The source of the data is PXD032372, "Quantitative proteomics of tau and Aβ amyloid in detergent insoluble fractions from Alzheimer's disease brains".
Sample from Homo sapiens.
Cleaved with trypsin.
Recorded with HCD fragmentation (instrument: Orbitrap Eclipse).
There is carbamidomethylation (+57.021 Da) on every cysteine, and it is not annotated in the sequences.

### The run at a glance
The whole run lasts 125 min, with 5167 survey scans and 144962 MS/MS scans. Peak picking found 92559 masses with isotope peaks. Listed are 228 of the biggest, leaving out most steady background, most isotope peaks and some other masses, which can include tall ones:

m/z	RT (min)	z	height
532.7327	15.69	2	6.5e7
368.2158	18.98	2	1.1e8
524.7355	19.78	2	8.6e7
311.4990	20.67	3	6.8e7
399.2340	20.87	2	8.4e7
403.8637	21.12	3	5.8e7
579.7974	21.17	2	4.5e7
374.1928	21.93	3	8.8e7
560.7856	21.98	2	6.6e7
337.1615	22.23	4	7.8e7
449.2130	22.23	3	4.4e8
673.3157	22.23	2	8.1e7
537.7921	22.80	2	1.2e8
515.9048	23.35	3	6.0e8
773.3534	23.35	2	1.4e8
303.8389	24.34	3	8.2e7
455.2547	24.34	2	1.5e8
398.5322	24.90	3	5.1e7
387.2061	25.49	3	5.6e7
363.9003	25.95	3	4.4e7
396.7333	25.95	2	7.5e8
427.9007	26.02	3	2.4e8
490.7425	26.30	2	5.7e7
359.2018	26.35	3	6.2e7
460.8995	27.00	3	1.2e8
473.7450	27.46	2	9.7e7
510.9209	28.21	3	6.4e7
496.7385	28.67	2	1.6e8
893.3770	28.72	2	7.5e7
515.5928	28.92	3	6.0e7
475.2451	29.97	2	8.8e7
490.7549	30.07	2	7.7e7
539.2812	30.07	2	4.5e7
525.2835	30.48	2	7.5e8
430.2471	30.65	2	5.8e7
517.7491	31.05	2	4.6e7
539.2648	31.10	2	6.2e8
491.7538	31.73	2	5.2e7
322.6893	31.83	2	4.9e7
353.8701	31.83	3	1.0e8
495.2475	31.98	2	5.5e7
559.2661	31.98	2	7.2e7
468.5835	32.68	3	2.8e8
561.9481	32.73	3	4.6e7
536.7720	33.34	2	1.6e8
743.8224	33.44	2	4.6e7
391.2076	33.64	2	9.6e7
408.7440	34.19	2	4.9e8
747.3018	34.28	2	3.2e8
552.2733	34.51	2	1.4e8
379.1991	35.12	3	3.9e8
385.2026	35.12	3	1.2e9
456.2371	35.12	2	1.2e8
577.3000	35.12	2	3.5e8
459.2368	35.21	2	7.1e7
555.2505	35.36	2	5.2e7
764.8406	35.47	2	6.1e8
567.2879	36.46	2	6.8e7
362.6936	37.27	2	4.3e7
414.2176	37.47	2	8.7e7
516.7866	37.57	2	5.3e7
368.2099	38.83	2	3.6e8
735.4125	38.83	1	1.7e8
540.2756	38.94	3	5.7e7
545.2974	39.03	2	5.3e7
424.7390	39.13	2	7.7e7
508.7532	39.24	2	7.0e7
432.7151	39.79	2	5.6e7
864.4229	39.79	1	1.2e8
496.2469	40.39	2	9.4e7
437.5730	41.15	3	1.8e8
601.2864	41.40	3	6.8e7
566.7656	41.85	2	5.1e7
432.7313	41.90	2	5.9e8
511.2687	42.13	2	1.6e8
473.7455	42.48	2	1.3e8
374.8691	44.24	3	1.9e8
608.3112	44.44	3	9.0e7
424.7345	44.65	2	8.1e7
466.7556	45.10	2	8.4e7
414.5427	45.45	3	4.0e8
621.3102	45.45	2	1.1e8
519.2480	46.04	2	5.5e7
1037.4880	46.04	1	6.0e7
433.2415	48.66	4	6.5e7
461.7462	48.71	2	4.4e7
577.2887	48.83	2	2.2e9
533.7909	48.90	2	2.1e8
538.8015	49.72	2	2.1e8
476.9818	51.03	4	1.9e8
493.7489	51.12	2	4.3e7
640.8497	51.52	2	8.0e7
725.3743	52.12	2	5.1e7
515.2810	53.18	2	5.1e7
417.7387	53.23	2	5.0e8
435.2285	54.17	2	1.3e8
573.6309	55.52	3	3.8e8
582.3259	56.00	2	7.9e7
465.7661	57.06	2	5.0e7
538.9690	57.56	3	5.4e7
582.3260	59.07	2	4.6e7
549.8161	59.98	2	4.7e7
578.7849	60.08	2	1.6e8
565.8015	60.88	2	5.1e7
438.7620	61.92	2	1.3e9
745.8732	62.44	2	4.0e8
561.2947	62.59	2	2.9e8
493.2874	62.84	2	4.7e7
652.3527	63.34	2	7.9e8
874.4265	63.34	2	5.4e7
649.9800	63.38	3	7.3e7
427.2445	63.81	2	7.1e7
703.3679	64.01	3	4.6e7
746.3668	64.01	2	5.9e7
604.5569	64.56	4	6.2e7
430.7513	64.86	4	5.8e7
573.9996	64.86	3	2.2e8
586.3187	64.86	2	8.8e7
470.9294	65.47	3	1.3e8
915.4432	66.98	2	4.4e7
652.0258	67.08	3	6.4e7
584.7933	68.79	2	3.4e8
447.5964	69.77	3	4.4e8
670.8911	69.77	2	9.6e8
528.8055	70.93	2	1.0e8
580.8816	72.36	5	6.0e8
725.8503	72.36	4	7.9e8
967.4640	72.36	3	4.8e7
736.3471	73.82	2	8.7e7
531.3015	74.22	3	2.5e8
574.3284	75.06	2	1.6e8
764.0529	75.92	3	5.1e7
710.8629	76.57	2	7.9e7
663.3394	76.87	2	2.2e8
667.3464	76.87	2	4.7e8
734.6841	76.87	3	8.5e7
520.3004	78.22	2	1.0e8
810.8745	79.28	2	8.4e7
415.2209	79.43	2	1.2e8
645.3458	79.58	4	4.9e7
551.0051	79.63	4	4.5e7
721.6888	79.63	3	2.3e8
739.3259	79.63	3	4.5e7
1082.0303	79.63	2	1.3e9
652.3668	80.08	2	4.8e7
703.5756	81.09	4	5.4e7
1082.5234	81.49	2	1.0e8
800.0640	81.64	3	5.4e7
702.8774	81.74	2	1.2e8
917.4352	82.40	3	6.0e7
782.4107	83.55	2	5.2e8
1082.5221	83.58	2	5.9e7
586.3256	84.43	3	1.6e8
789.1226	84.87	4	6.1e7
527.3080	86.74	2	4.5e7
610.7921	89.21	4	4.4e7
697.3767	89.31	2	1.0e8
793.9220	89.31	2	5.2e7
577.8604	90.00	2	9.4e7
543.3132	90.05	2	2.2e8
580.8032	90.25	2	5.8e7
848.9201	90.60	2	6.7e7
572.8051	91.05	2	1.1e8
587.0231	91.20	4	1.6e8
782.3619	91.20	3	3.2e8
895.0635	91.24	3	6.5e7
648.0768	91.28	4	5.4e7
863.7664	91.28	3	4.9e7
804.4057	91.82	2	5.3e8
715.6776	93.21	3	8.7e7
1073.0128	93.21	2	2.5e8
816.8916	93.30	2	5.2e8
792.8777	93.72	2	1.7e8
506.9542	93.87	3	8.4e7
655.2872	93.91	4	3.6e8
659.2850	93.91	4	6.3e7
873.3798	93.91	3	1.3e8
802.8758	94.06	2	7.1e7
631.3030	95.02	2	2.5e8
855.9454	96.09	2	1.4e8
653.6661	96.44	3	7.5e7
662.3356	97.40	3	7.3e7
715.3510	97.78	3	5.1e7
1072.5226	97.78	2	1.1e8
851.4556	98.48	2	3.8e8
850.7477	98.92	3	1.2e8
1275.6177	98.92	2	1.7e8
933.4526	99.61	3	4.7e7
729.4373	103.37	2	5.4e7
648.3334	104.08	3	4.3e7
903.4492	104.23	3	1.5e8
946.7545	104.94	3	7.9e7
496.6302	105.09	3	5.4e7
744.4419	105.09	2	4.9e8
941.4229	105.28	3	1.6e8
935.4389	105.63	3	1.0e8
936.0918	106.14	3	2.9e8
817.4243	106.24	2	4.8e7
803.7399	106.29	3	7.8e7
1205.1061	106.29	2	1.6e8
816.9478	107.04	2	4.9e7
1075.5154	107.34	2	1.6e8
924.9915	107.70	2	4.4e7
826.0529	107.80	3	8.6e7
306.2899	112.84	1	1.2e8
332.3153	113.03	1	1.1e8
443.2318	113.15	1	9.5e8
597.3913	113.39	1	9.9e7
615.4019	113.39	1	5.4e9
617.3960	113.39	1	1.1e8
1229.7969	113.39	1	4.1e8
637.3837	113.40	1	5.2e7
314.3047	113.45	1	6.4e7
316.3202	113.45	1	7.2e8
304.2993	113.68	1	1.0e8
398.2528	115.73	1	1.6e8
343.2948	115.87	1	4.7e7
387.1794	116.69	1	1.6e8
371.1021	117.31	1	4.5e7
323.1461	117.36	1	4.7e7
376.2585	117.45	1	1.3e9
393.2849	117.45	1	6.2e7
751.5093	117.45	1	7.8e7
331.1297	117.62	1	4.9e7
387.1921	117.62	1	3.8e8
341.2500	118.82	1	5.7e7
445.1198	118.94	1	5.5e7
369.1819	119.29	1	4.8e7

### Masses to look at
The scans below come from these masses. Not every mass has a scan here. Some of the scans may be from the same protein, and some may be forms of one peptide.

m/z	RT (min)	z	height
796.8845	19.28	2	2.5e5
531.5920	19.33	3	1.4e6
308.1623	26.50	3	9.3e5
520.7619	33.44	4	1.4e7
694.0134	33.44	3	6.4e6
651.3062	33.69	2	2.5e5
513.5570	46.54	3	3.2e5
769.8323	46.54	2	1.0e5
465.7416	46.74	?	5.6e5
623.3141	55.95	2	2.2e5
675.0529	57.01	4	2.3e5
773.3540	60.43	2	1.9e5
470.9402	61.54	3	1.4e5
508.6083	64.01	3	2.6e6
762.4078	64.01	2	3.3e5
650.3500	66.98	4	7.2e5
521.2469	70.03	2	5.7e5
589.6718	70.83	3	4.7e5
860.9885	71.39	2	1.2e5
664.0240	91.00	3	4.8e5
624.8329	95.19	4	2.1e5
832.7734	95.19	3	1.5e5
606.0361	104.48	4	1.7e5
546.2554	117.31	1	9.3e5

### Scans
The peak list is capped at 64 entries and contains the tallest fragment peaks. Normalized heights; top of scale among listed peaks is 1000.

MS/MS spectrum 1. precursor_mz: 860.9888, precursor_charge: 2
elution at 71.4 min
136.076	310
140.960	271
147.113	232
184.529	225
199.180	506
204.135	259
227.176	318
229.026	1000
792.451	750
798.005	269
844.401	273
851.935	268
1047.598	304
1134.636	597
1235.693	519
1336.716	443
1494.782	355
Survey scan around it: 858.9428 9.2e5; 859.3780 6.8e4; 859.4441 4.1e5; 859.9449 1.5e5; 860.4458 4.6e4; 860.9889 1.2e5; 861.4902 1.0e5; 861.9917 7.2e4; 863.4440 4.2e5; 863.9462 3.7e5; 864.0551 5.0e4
Candidate: ILSATTSK[Formyl]VSSTGLSLK
Probability: 0.40
Also possible: nothing close
Source protein: Alpha-internexin (INA, Q16352), if the peptide is right
Peak labels:
136.076	310 = unknown
140.960	271 = unknown
147.113	232 = y1
184.529	225 = unknown
199.180	506 = a2
204.135	259 = unknown
227.176	318 = b2
229.026	1000 = unknown
792.451	750 = y8
798.005	269 = unknown
844.401	273 = unknown
851.935	268 = unknown
1047.598	304 = y10
1134.636	597 = y11
1235.693	519 = y12
1336.716	443 = y13
1494.782	355 = y15

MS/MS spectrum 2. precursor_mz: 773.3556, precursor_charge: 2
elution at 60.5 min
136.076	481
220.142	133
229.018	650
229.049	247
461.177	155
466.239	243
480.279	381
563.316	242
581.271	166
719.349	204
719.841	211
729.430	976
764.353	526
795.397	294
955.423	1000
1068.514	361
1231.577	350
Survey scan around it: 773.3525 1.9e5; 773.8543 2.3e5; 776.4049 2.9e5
Candidate: QGEYICTLDYQR
Probability: 0.99
Also possible: nothing close
Source protein: Actin-binding LIM protein 2 (ABLIM2, Q6H8Q1)
Peak labels:
136.076	481 = imm(Y)
220.142	133 = unknown
229.018	650 = unknown
229.049	247 = unknown
461.177	155 = unknown
466.239	243 = y3
480.279	381 = unknown
563.316	242 = unknown
581.271	166 = y4
719.349	204 = unknown
719.841	211 = unknown
729.430	976 = unknown
764.353	526 = precursor-H2O 2+
795.397	294 = y6
955.423	1000 = y7
1068.514	361 = y8
1231.577	350 = y9

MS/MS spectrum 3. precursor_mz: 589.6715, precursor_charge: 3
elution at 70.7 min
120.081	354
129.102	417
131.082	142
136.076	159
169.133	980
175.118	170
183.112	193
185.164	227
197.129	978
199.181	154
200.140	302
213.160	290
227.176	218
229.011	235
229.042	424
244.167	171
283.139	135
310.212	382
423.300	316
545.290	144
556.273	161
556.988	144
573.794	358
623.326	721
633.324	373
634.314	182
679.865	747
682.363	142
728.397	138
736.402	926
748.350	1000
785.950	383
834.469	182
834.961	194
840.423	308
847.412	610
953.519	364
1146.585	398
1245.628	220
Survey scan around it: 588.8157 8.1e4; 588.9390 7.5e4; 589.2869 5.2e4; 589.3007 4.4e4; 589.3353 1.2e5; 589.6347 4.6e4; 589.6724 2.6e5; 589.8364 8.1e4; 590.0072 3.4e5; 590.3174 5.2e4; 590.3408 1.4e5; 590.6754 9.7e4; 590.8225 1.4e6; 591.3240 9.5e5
Candidate: VPVILVGNKVDLESER
Probability: 0.99
Also possible: nothing close
Source protein: Ras-related protein Rap-2a (RAP2A, P10114)
Peak labels:
120.081	354 = unknown
129.102	417 = unknown
131.082	142 = unknown
136.076	159 = unknown
169.133	980 = a2
175.118	170 = y1
183.112	193 = unknown
185.164	227 = internal VI-CO
197.129	978 = b2
199.181	154 = internal IL-CO
200.140	302 = unknown
213.160	290 = internal VI
227.176	218 = internal IL
229.011	235 = unknown
229.042	424 = unknown
244.167	171 = unknown
283.139	135 = unknown
310.212	382 = internal PVI
423.300	316 = internal PVIL
545.290	144 = y9 2+
556.273	161 = unknown
556.988	144 = unknown
573.794	358 = y10 2+
623.326	721 = y11 2+
633.324	373 = y5
634.314	182 = unknown
679.865	747 = y12 2+
682.363	142 = unknown
728.397	138 = unknown
736.402	926 = y13 2+
748.350	1000 = y6
785.950	383 = y14 2+
834.469	182 = y15 2+
834.961	194 = unknown
840.423	308 = unknown
847.412	610 = y7
953.519	364 = unknown
1146.585	398 = y10
1245.628	220 = y11

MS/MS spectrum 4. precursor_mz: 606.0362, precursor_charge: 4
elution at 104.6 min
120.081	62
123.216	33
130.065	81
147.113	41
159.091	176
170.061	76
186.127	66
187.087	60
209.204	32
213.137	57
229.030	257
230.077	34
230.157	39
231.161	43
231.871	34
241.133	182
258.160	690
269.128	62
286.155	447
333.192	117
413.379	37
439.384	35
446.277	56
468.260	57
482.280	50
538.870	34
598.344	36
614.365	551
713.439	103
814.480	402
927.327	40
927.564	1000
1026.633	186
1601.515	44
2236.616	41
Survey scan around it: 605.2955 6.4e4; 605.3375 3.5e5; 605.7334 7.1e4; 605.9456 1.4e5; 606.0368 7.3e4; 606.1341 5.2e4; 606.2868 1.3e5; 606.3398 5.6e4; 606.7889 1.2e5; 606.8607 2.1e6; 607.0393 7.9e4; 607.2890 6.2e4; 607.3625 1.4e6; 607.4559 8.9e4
Candidate: no peptide assigned
A peptide near this m/z would explain some peaks: WVITVPAIWK/2 at m/z 606.86, with y1 147.113, b2 286.155, y2 333.192, y3 446.277, y5 614.365, y6 713.439, y7 814.480, y8 927.564, y9 1026.633

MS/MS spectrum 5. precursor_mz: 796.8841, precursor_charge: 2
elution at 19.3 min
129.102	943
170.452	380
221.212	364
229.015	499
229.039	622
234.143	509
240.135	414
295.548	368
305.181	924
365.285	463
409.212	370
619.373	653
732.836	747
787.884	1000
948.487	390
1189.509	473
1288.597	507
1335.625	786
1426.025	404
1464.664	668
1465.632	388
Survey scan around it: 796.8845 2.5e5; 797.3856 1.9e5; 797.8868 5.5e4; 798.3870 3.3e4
Candidate: KEEEEEEASKVASK
Probability: 0.99
Also possible: nothing close
Source protein: Alpha-internexin (INA, Q16352)
Peak labels:
129.102	943 = y1-H2O
170.452	380 = unknown
221.212	364 = unknown
229.015	499 = unknown
229.039	622 = unknown
234.143	509 = y2
240.135	414 = b2-H2O
295.548	368 = unknown
305.181	924 = y3
365.285	463 = unknown
409.212	370 = unknown
619.373	653 = y6
732.836	747 = y13 2+
787.884	1000 = precursor-H2O 2+
948.487	390 = y9
1189.509	473 = b10
1288.597	507 = b11
1335.625	786 = y12
1426.025	404 = unknown
1464.664	668 = y13
1465.632	388 = unknown

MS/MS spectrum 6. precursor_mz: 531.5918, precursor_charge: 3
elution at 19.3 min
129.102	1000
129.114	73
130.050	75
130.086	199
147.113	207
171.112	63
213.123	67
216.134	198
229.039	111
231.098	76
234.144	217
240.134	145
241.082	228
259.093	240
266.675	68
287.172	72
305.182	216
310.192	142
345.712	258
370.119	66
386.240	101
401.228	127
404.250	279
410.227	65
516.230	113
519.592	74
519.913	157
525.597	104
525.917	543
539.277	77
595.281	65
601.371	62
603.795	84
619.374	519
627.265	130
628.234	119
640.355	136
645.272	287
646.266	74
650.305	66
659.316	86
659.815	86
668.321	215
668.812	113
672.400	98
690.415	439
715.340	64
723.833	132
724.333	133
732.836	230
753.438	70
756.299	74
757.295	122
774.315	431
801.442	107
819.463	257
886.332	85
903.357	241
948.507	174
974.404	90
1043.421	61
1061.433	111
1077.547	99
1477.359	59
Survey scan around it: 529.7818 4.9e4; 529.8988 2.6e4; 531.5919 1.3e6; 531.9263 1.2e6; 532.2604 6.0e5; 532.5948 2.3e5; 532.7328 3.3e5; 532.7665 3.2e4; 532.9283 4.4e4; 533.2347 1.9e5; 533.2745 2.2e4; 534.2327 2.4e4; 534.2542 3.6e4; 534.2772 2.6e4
Same neutral mass as scan 5, in a different charge state and at about the same time. Shared peaks include scan 5's y2, y3, y6, y9 and y13 2+.
Candidate: KEEEEEEASKVASK
Probability: 0.99
Also possible: nothing close
Source protein: Alpha-internexin (INA, Q16352)
Peak labels:
129.102	1000 = y1-H2O
129.114	73 = unknown
130.050	75 = unknown
130.086	199 = y1-NH3
147.113	207 = y1
171.112	63 = internal VA
213.123	67 = unknown
216.134	198 = y2-H2O
229.039	111 = unknown
231.098	76 = internal EE-CO
234.144	217 = y2
240.134	145 = b2-H2O
241.082	228 = internal EE-H2O
259.093	240 = internal EE
266.675	68 = y5 2+
287.172	72 = y3-H2O
305.182	216 = y3
310.192	142 = y6 2+
345.712	258 = y7 2+
370.119	66 = unknown
386.240	101 = y4-H2O
401.228	127 = y8-H2O 2+
404.250	279 = y4
410.227	65 = y8 2+
516.230	113 = b4
519.592	74 = unknown
519.913	157 = unknown
525.597	104 = precursor-H2O 3+
525.917	543 = precursor-NH3 3+
539.277	77 = y10 2+
595.281	65 = y11-NH3 2+
601.371	62 = y6-H2O
603.795	84 = y11 2+
619.374	519 = y6
627.265	130 = b5-H2O
628.234	119 = b5-NH3
640.355	136 = unknown
645.272	287 = b5
646.266	74 = unknown
650.305	66 = unknown
659.316	86 = y12-H2O 2+
659.815	86 = y12-NH3 2+
668.321	215 = y12 2+
668.812	113 = unknown
672.400	98 = y7-H2O
690.415	439 = y7
715.340	64 = unknown
723.833	132 = b13 2+
724.333	133 = y13-NH3 2+
732.836	230 = y13 2+
753.438	70 = unknown
756.299	74 = b6-H2O
757.295	122 = b6-NH3
774.315	431 = b6
801.442	107 = y8-H2O
819.463	257 = y8
886.332	85 = b7-NH3
903.357	241 = b7
948.507	174 = y9
974.404	90 = b8
1043.421	61 = b9-H2O
1061.433	111 = b9
1077.547	99 = y10
1477.359	59 = unknown

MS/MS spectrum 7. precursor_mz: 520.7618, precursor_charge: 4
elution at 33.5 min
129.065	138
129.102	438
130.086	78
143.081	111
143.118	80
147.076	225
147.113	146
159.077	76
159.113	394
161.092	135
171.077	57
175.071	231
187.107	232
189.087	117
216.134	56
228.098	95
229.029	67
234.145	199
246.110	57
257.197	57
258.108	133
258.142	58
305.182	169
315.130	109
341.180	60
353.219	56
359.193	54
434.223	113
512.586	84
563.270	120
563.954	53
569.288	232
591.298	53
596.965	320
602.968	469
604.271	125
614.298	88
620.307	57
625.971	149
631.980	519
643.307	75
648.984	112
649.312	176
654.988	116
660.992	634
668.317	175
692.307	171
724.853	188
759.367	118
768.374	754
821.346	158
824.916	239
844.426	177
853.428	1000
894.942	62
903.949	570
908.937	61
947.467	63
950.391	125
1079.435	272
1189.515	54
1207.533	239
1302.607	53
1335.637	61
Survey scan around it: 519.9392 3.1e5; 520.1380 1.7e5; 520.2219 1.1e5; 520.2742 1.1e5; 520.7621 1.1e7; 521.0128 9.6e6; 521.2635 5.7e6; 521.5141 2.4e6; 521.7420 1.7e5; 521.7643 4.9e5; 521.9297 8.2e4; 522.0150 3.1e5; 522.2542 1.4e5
Candidate: VSSTGLSLKKEEEEEEASK
Probability: 0.99
Also possible: nothing close
Source protein: Alpha-internexin (INA, Q16352)
Peak labels:
129.065	138 = unknown
129.102	438 = y1-H2O
130.086	78 = y1-NH3
143.081	111 = unknown
143.118	80 = unknown
147.076	225 = internal SS-CO
147.113	146 = y1
159.077	76 = internal TG
159.113	394 = a2
161.092	135 = internal ST-CO
171.077	57 = internal ST-H2O
175.071	231 = internal SS
187.107	232 = b2
189.087	117 = internal ST
216.134	56 = y2-H2O
228.098	95 = internal STG-H2O
229.029	67 = unknown
234.145	199 = y2
246.110	57 = internal STG
257.197	57 = internal KK
258.108	133 = unknown
258.142	58 = internal KE
305.182	169 = y3
315.130	109 = unknown
341.180	60 = unknown
353.219	56 = unknown
359.193	54 = internal STGL
434.223	113 = y4
512.586	84 = y13 3+
563.270	120 = y5
563.954	53 = unknown
569.288	232 = y15 3+
591.298	53 = unknown
596.965	320 = unknown
602.968	469 = y16 3+
604.271	125 = y10 2+
614.298	88 = unknown
620.307	57 = unknown
625.971	149 = unknown
631.980	519 = y17 3+
643.307	75 = unknown
648.984	112 = unknown
649.312	176 = unknown
654.988	116 = unknown
660.992	634 = y18 3+
668.317	175 = y11 2+
692.307	171 = y6
724.853	188 = y12 2+
759.367	118 = y13-H2O 2+
768.374	754 = y13 2+
821.346	158 = y7
824.916	239 = y14 2+
844.426	177 = y15-H2O 2+
853.428	1000 = y15 2+
894.942	62 = y16-H2O 2+
903.949	570 = y16 2+
908.937	61 = unknown
947.467	63 = y17 2+
950.391	125 = y8
1079.435	272 = y9
1189.515	54 = y10-H2O
1207.533	239 = y10
1302.607	53 = unknown
1335.637	61 = y11

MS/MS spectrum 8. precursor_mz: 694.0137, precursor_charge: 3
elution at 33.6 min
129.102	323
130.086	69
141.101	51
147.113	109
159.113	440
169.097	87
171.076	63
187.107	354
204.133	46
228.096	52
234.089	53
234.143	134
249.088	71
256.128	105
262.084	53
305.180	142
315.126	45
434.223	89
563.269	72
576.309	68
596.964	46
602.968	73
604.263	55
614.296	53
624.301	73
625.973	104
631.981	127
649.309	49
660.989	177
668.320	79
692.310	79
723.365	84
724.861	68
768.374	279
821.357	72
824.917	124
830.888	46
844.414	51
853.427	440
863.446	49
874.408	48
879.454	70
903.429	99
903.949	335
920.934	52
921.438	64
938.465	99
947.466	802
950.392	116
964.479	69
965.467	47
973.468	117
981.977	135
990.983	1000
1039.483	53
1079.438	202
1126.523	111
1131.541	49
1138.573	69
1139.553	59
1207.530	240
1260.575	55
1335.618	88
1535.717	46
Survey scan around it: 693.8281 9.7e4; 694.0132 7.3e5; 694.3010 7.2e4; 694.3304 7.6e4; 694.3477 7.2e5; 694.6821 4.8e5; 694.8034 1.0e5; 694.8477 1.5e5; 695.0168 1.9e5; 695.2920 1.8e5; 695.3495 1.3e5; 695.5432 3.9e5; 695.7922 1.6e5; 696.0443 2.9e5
Same neutral mass as scan 7, in a different charge state and at about the same time. The peaks in common include that scan's y13 2+, y14 2+, y15 2+, y16 2+, y16 3+, y17 2+, y17 3+ and y18 3+.
Candidate: VSSTGLSLKKEEEEEEASK
Probability: 0.99
Also possible: nothing close
Source protein: Alpha-internexin (INA, Q16352)
Peak labels:
129.102	323 = y1-H2O
130.086	69 = y1-NH3
141.101	51 = unknown
147.113	109 = y1
159.113	440 = a2
169.097	87 = b2-H2O
171.076	63 = unknown
187.107	354 = b2
204.133	46 = unknown
228.096	52 = unknown
234.089	53 = unknown
234.143	134 = y2
249.088	71 = unknown
256.128	105 = b3-H2O
262.084	53 = unknown
305.180	142 = y3
315.126	45 = unknown
434.223	89 = y4
563.269	72 = y5
576.309	68 = unknown
596.964	46 = unknown
602.968	73 = y16 3+
604.263	55 = y10 2+
614.296	53 = unknown
624.301	73 = unknown
625.973	104 = unknown
631.981	127 = y17 3+
649.309	49 = unknown
660.989	177 = y18 3+
668.320	79 = y11 2+
692.310	79 = y6
723.365	84 = unknown
724.861	68 = y12 2+
768.374	279 = y13 2+
821.357	72 = y7
824.917	124 = y14 2+
830.888	46 = unknown
844.414	51 = y15-H2O 2+
853.427	440 = y15 2+
863.446	49 = unknown
874.408	48 = unknown
879.454	70 = unknown
903.429	99 = unknown
903.949	335 = y16 2+
920.934	52 = unknown
921.438	64 = unknown
938.465	99 = y17-H2O 2+
947.466	802 = y17 2+
950.392	116 = y8
964.479	69 = unknown
965.467	47 = unknown
973.468	117 = unknown
981.977	135 = y18-H2O 2+
990.983	1000 = y18 2+
1039.483	53 = unknown
1079.438	202 = y9
1126.523	111 = unknown
1131.541	49 = unknown
1138.573	69 = unknown
1139.553	59 = unknown
1207.530	240 = y10
1260.575	55 = unknown
1335.618	88 = y11
1535.717	46 = unknown

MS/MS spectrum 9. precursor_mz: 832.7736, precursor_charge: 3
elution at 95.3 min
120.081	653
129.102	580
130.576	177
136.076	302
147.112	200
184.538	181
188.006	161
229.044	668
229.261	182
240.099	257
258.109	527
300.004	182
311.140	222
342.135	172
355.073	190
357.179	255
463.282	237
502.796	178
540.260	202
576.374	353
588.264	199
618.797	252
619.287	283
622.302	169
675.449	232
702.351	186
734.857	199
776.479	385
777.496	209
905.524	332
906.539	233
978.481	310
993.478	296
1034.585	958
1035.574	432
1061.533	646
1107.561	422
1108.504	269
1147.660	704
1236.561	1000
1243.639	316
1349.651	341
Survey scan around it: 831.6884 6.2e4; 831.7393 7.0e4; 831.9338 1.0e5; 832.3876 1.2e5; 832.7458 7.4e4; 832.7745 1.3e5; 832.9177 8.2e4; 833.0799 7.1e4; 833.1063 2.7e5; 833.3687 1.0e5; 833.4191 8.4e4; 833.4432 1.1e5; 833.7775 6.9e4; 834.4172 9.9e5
Candidate: KTSQIGESFEEILEETVISTKK
Probability: 0.90
Also possible: nothing close
Source protein: Alpha-internexin (INA, Q16352)
Peak labels:
120.081	653 = imm(F)
129.102	580 = y1-H2O
130.576	177 = unknown
136.076	302 = unknown
147.112	200 = y1
184.538	181 = unknown
188.006	161 = unknown
229.044	668 = unknown
229.261	182 = unknown
240.099	257 = unknown
258.109	527 = unknown
300.004	182 = unknown
311.140	222 = unknown
342.135	172 = unknown
355.073	190 = unknown
357.179	255 = unknown
463.282	237 = y4
502.796	178 = unknown
540.260	202 = unknown
576.374	353 = y5
588.264	199 = unknown
618.797	252 = b11 2+
619.287	283 = unknown
622.302	169 = unknown
675.449	232 = y6
702.351	186 = unknown
734.857	199 = unknown
776.479	385 = y7
777.496	209 = unknown
905.524	332 = y8
906.539	233 = unknown
978.481	310 = b9
993.478	296 = unknown
1034.585	958 = y9
1035.574	432 = unknown
1061.533	646 = unknown
1107.561	422 = unknown
1108.504	269 = unknown
1147.660	704 = y10
1236.561	1000 = b11
1243.639	316 = unknown
1349.651	341 = b12

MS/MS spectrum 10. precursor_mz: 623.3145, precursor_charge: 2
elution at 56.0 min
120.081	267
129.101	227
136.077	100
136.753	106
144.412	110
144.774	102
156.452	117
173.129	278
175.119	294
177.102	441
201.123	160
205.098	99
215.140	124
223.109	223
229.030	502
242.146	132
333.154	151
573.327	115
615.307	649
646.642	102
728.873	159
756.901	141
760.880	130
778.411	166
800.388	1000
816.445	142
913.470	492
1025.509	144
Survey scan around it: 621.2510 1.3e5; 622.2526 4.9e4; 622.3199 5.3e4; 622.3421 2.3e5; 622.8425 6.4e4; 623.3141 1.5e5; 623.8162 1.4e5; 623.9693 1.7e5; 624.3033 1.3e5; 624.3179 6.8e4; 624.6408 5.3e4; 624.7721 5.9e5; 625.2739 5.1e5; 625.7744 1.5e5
Candidate: GFQLGQPDEVR
Probability: 0.99
Also possible: nothing close
Source protein: Nucleolar protein 4 (NOL4, O94818)
Peak labels:
120.081	267 = imm(F)
129.101	227 = unknown
136.077	100 = unknown
136.753	106 = unknown
144.412	110 = unknown
144.774	102 = unknown
156.452	117 = unknown
173.129	278 = unknown
175.119	294 = y1
177.102	441 = a2
201.123	160 = unknown
205.098	99 = b2
215.140	124 = unknown
223.109	223 = unknown
229.030	502 = unknown
242.146	132 = unknown
333.154	151 = b3
573.327	115 = unknown
615.307	649 = y5
646.642	102 = unknown
728.873	159 = unknown
756.901	141 = unknown
760.880	130 = unknown
778.411	166 = unknown
800.388	1000 = y7
816.445	142 = unknown
913.470	492 = y8
1025.509	144 = unknown

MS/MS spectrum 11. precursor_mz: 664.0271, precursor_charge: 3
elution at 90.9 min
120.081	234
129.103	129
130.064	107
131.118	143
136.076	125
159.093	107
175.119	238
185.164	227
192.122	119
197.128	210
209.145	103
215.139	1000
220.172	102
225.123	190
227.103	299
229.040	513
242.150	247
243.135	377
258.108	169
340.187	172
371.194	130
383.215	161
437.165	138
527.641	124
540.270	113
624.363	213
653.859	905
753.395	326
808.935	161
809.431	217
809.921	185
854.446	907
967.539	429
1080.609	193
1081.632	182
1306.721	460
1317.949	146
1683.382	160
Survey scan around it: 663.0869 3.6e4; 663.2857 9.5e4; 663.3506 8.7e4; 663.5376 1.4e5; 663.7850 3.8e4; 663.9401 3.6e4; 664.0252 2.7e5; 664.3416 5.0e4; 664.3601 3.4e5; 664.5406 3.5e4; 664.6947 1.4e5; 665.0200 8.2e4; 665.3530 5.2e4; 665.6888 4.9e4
Candidate: EILQEAPELITEQLAHR
Probability: 0.99
Also possible: nothing close
Source protein: Protein prune homolog 2 (PRUNE2, Q8WUY3)
Peak labels:
120.081	234 = unknown
129.103	129 = unknown
130.064	107 = unknown
131.118	143 = unknown
136.076	125 = unknown
159.093	107 = unknown
175.119	238 = y1
185.164	227 = unknown
192.122	119 = unknown
197.128	210 = unknown
209.145	103 = unknown
215.139	1000 = a2
220.172	102 = unknown
225.123	190 = b2-H2O
227.103	299 = internal PE
229.040	513 = unknown
242.150	247 = internal LQ
243.135	377 = b2
258.108	169 = internal QE
340.187	172 = internal PEL
371.194	130 = internal LQE
383.215	161 = y3
437.165	138 = unknown
527.641	124 = unknown
540.270	113 = unknown
624.363	213 = y5
653.859	905 = y11 2+
753.395	326 = y6
808.935	161 = y14-H2O 2+
809.431	217 = y14-NH3 2+
809.921	185 = unknown
854.446	907 = y7
967.539	429 = y8
1080.609	193 = y9
1081.632	182 = unknown
1306.721	460 = y11
1317.949	146 = unknown
1683.382	160 = unknown

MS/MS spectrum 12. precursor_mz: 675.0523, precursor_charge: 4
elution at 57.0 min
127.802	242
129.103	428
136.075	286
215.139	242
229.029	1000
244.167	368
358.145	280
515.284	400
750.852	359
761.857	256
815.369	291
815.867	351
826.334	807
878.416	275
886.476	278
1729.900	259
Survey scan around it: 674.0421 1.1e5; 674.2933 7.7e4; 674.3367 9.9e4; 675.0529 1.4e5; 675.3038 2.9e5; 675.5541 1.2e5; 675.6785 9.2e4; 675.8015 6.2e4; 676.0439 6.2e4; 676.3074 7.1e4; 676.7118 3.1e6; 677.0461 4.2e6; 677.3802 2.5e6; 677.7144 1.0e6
Candidate: TAHNSEADLEESFNEHELEPSSPK
Probability: 0.60
Also possible: nothing close
Source protein: PHD finger protein 6 (PHF6, Q8IWS0), if the peptide is right
Peak labels:
127.802	242 = unknown
129.103	428 = y1-H2O
136.075	286 = unknown
215.139	242 = unknown
229.029	1000 = unknown
244.167	368 = y2
358.145	280 = unknown
515.284	400 = y5
750.852	359 = y13 2+
761.857	256 = unknown
815.369	291 = y14 2+
815.867	351 = y14 2+ M+1
826.334	807 = b8
878.416	275 = unknown
886.476	278 = unknown
1729.900	259 = unknown

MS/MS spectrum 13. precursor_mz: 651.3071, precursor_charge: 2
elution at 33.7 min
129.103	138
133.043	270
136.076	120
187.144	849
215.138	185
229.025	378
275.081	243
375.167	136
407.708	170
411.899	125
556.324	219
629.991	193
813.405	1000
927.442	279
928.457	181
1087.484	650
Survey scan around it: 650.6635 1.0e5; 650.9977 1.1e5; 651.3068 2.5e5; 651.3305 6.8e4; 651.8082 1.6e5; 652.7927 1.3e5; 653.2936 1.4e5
Candidate: TICNPCGPVQR
Probability: 0.90
Also possible: nothing close
Source protein: Heterogeneous nuclear ribonucleoprotein L (HNRNPL, P14866)
Peak labels:
129.103	138 = unknown
133.043	270 = imm(C(cam))
136.076	120 = unknown
187.144	849 = a2
215.138	185 = b2
229.025	378 = unknown
275.081	243 = internal CN
375.167	136 = b3
407.708	170 = unknown
411.899	125 = unknown
556.324	219 = y5
629.991	193 = unknown
813.405	1000 = y7
927.442	279 = y8
928.457	181 = unknown
1087.484	650 = y9

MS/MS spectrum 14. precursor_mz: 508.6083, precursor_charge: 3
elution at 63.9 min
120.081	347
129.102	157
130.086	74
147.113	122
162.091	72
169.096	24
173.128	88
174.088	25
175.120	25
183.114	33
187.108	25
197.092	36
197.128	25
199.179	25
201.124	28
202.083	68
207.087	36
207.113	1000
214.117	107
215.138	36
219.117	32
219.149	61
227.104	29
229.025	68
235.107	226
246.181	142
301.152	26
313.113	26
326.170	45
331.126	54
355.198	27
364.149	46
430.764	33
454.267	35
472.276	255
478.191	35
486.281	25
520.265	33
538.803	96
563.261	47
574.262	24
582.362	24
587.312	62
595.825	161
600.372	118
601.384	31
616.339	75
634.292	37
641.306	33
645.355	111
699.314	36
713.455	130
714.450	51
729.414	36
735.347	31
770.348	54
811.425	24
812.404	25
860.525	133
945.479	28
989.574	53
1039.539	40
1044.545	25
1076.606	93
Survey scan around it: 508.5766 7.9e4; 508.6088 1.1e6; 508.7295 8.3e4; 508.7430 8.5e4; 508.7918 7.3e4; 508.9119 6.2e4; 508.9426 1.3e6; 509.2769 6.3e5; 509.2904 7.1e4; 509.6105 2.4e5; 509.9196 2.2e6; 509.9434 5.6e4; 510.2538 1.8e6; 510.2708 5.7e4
Candidate: SFVNSEFLKPEVK
Probability: 0.99
Also possible: nothing close
Source protein: Isoform Beta-II of Protein kinase C beta type (PRKCB, P05771-2)
Peak labels:
120.081	347 = imm(F)
129.102	157 = y1-H2O
130.086	74 = y1-NH3
147.113	122 = y1
162.091	72 = unknown
169.096	24 = unknown
173.128	88 = unknown
174.088	25 = internal NS-CO
175.120	25 = unknown
183.114	33 = unknown
187.108	25 = unknown
197.092	36 = unknown
197.128	25 = unknown
199.179	25 = unknown
201.124	28 = unknown
202.083	68 = internal NS
207.087	36 = unknown
207.113	1000 = a2
214.117	107 = internal VN
215.138	36 = unknown
219.117	32 = unknown
219.149	61 = unknown
227.104	29 = internal PE
229.025	68 = unknown
235.107	226 = b2
246.181	142 = y2
301.152	26 = internal VNS
313.113	26 = internal NSE-H2O
326.170	45 = internal PEV
331.126	54 = internal NSE
355.198	27 = internal KPE
364.149	46 = internal SEF
430.764	33 = y7 2+
454.267	35 = y4-H2O
472.276	255 = y4
478.191	35 = internal NSEF
486.281	25 = y8-H2O 2+
520.265	33 = unknown
538.803	96 = y9 2+
563.261	47 = unknown
574.262	24 = unknown
582.362	24 = y5-H2O
587.312	62 = y10-NH3 2+
595.825	161 = y10 2+
600.372	118 = y5
601.384	31 = unknown
616.339	75 = unknown
634.292	37 = unknown
641.306	33 = unknown
645.355	111 = y11 2+
699.314	36 = unknown
713.455	130 = y6
714.450	51 = unknown
729.414	36 = unknown
735.347	31 = unknown
770.348	54 = unknown
811.425	24 = unknown
812.404	25 = unknown
860.525	133 = y7
945.479	28 = unknown
989.574	53 = y8
1039.539	40 = unknown
1044.545	25 = unknown
1076.606	93 = y9

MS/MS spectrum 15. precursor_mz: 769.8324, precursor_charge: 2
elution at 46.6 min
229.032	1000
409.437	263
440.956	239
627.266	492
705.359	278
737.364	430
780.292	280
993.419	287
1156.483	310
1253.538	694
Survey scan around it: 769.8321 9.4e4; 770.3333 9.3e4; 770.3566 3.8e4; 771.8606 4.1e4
Candidate: DGLPYCEADYHAK
Probability: 0.90
Also possible: nothing close
Source protein: Actin-binding LIM protein 2 (ABLIM2, Q6H8Q1)
Peak labels:
229.032	1000 = unknown
409.437	263 = unknown
440.956	239 = unknown
627.266	492 = y10 2+
705.359	278 = unknown
737.364	430 = unknown
780.292	280 = unknown
993.419	287 = y8
1156.483	310 = y9
1253.538	694 = y10

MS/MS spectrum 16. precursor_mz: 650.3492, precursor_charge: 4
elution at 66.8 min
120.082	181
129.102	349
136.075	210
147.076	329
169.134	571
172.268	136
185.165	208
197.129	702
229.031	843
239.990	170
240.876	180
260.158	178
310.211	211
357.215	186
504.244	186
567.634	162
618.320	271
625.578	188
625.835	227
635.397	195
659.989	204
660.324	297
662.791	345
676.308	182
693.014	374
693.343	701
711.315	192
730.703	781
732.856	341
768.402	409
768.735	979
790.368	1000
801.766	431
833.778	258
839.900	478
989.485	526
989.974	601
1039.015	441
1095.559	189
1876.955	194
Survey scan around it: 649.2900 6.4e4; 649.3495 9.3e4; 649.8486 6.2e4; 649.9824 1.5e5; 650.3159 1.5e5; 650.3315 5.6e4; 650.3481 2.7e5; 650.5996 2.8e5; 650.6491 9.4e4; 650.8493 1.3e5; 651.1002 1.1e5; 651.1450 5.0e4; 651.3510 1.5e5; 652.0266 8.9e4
Relative to scan 3, this peptide measures about 831.38 Da heavier. The peaks in common include scan 3's b2. Shifted by that mass, divided by the ion's charge: that scan's y10 2+ to 989.485 (y18 2+ here), y11 2+ to 1039.015 (y19 2+ here), y12 2+ to 1095.559 (y20 2+ here).
Candidate: VPVILVGNKVDLESEREVSSSEGR
Probability: 0.90
Also possible: nothing close
Source protein: Ras-related protein Rap-2a (RAP2A, P10114)
Peak labels:
120.082	181 = unknown
129.102	349 = unknown
136.075	210 = unknown
147.076	329 = unknown
169.134	571 = a2
172.268	136 = unknown
185.165	208 = unknown
197.129	702 = b2
229.031	843 = unknown
239.990	170 = unknown
240.876	180 = unknown
260.158	178 = unknown
310.211	211 = unknown
357.215	186 = unknown
504.244	186 = unknown
567.634	162 = unknown
618.320	271 = unknown
625.578	188 = unknown
625.835	227 = unknown
635.397	195 = unknown
659.989	204 = y18 3+
660.324	297 = y18 3+ M+1
662.791	345 = unknown
676.308	182 = y12 2+
693.014	374 = y19 3+
693.343	701 = y19 3+ M+1
711.315	192 = unknown
730.703	781 = y20 3+
732.856	341 = y13 2+
768.402	409 = y21 3+
768.735	979 = y21 3+ M+1
790.368	1000 = y14 2+
801.766	431 = unknown
833.778	258 = y23 3+
839.900	478 = y15 2+
989.485	526 = y18 2+
989.974	601 = unknown
1039.015	441 = y19 2+
1095.559	189 = y20 2+
1876.955	194 = unknown

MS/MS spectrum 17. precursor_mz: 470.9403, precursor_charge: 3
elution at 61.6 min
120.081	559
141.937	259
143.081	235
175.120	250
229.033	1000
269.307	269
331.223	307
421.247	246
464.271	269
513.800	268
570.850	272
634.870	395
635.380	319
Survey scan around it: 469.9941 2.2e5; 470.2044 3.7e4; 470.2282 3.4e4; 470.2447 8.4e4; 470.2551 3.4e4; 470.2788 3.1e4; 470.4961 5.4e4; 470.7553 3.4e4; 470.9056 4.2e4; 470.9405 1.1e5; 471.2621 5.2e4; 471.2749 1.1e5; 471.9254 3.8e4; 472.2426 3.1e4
Candidate: AAEIVLSALPDRR
Probability: 0.90
Also possible: nothing close
Source protein: Protein prune homolog 2 (PRUNE2, Q8WUY3)
Peak labels:
120.081	559 = unknown
141.937	259 = unknown
143.081	235 = b2
175.120	250 = y1
229.033	1000 = unknown
269.307	269 = unknown
331.223	307 = y2
421.247	246 = unknown
464.271	269 = y8 2+
513.800	268 = y9 2+
570.850	272 = unknown
634.870	395 = y11 2+
635.380	319 = unknown

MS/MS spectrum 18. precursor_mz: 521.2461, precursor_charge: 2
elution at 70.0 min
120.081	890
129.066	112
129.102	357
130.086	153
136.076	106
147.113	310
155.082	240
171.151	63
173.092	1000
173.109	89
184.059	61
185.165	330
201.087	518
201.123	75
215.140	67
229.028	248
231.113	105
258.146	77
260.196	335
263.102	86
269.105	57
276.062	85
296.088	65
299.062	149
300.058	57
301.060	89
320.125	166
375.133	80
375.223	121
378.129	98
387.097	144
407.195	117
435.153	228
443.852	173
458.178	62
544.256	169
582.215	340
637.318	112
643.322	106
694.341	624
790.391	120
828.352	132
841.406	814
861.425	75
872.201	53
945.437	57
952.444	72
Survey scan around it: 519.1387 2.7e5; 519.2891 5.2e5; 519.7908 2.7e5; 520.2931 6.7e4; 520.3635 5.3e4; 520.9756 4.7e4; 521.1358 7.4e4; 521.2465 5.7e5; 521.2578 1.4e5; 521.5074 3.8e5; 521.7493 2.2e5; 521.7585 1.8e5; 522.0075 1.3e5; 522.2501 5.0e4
Candidate: AEFGDFDIK
Probability: 0.99
Also possible: nothing close
Source protein: PHD finger protein 6 (PHF6, Q8IWS0)
Peak labels:
120.081	890 = imm(F)
129.066	112 = unknown
129.102	357 = y1-H2O
130.086	153 = y1-NH3
136.076	106 = unknown
147.113	310 = y1
155.082	240 = unknown
171.151	63 = unknown
173.092	1000 = a2
173.109	89 = unknown
184.059	61 = unknown
185.165	330 = unknown
201.087	518 = b2
201.123	75 = unknown
215.140	67 = unknown
229.028	248 = unknown
231.113	105 = unknown
258.146	77 = unknown
260.196	335 = y2
263.102	86 = internal DF
269.105	57 = unknown
276.062	85 = unknown
296.088	65 = unknown
299.062	149 = unknown
300.058	57 = unknown
301.060	89 = unknown
320.125	166 = internal FGD
375.133	80 = unknown
375.223	121 = y3
378.129	98 = internal DFD
387.097	144 = unknown
407.195	117 = unknown
435.153	228 = internal GDFD
443.852	173 = unknown
458.178	62 = unknown
544.256	169 = unknown
582.215	340 = unknown
637.318	112 = y5
643.322	106 = unknown
694.341	624 = y6
790.391	120 = unknown
828.352	132 = unknown
841.406	814 = y7
861.425	75 = unknown
872.201	53 = unknown
945.437	57 = unknown
952.444	72 = y8-H2O

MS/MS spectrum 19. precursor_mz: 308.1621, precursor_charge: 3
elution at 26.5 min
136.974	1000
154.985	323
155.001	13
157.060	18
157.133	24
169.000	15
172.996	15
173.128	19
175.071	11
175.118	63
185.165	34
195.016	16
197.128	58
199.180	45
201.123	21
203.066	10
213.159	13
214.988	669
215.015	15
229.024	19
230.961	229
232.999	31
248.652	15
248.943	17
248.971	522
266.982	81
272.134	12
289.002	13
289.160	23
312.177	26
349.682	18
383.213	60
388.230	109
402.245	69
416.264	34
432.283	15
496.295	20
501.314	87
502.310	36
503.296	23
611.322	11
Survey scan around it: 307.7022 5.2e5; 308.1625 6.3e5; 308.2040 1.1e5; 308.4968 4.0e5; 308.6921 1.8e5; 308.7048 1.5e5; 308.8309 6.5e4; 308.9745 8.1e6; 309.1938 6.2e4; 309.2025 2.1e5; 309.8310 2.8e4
Candidate: QQYSIQR
Probability: 0.85
Also possible: nothing close
Source protein: Ubiquitin-protein ligase E3C (UBE3C, Q15386)
Peak labels:
136.974	1000 = unknown
154.985	323 = unknown
155.001	13 = unknown
157.060	18 = unknown
157.133	24 = unknown
169.000	15 = unknown
172.996	15 = unknown
173.128	19 = unknown
175.071	11 = unknown
175.118	63 = y1
185.165	34 = unknown
195.016	16 = unknown
197.128	58 = unknown
199.180	45 = unknown
201.123	21 = unknown
203.066	10 = unknown
213.159	13 = unknown
214.988	669 = unknown
215.015	15 = unknown
229.024	19 = unknown
230.961	229 = unknown
232.999	31 = unknown
248.652	15 = unknown
248.943	17 = unknown
248.971	522 = unknown
266.982	81 = unknown
272.134	12 = unknown
289.002	13 = unknown
289.160	23 = unknown
312.177	26 = unknown
349.682	18 = unknown
383.213	60 = unknown
388.230	109 = unknown
402.245	69 = unknown
416.264	34 = y3
432.283	15 = unknown
496.295	20 = unknown
501.314	87 = unknown
502.310	36 = unknown
503.296	23 = y4
611.322	11 = unknown

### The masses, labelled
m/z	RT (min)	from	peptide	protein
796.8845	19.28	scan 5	KEEEEEEASKVASK	INA
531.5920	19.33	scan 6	KEEEEEEASKVASK	INA
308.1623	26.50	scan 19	QQYSIQR	UBE3C
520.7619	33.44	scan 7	VSSTGLSLKKEEEEEEASK	INA
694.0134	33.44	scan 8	VSSTGLSLKKEEEEEEASK	INA
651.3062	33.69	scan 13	TICNPCGPVQR	HNRNPL
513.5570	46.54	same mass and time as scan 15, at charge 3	DGLPYCEADYHAK	ABLIM2
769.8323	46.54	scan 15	DGLPYCEADYHAK	ABLIM2
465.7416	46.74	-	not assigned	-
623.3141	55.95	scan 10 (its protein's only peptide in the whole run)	GFQLGQPDEVR	NOL4 (rests on one peptide)
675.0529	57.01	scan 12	TAHNSEADLEESFNEHELEPSSPK (uncertain)	PHF6, if the peptide is right
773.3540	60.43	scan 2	QGEYICTLDYQR	ABLIM2
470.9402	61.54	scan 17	AAEIVLSALPDRR	PRUNE2
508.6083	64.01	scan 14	SFVNSEFLKPEVK	PRKCB
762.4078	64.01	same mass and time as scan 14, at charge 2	SFVNSEFLKPEVK	PRKCB
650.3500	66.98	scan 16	VPVILVGNKVDLESEREVSSSEGR	RAP2A
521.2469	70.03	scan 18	AEFGDFDIK	PHF6
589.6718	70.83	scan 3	VPVILVGNKVDLESER	RAP2A
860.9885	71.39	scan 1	ILSATTSK[Formyl]VSSTGLSLK (only a guess)	INA, if the peptide is right
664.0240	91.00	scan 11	EILQEAPELITEQLAHR	PRUNE2
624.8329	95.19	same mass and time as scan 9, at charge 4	KTSQIGESFEEILEETVISTKK	INA
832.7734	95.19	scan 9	KTSQIGESFEEILEETVISTKK	INA
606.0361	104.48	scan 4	not assigned	-
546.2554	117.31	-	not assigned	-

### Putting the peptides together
- Scans 2 and 15: 2 peptides of Actin-binding LIM protein 2 (ABLIM2, Q6H8Q1). These scans cover residues 66-77 and 195-207 of its 611 residues.
- Scans 3 and 16: 2 peptides of Ras-related protein Rap-2a (RAP2A, P10114). These scans cover residues 109-132 of its 183 residues.
- Scans 5, 6, 7, 8 and 9: 3 peptides of Alpha-internexin (INA, Q16352). These scans cover residues 439-483 of its 499 residues. Scan 1 may belong here too.
- Scans 11 and 17: 2 peptides of Protein prune homolog 2 (PRUNE2, Q8WUY3). These scans cover residues 151-167 and 2426-2438 of its 3088 residues.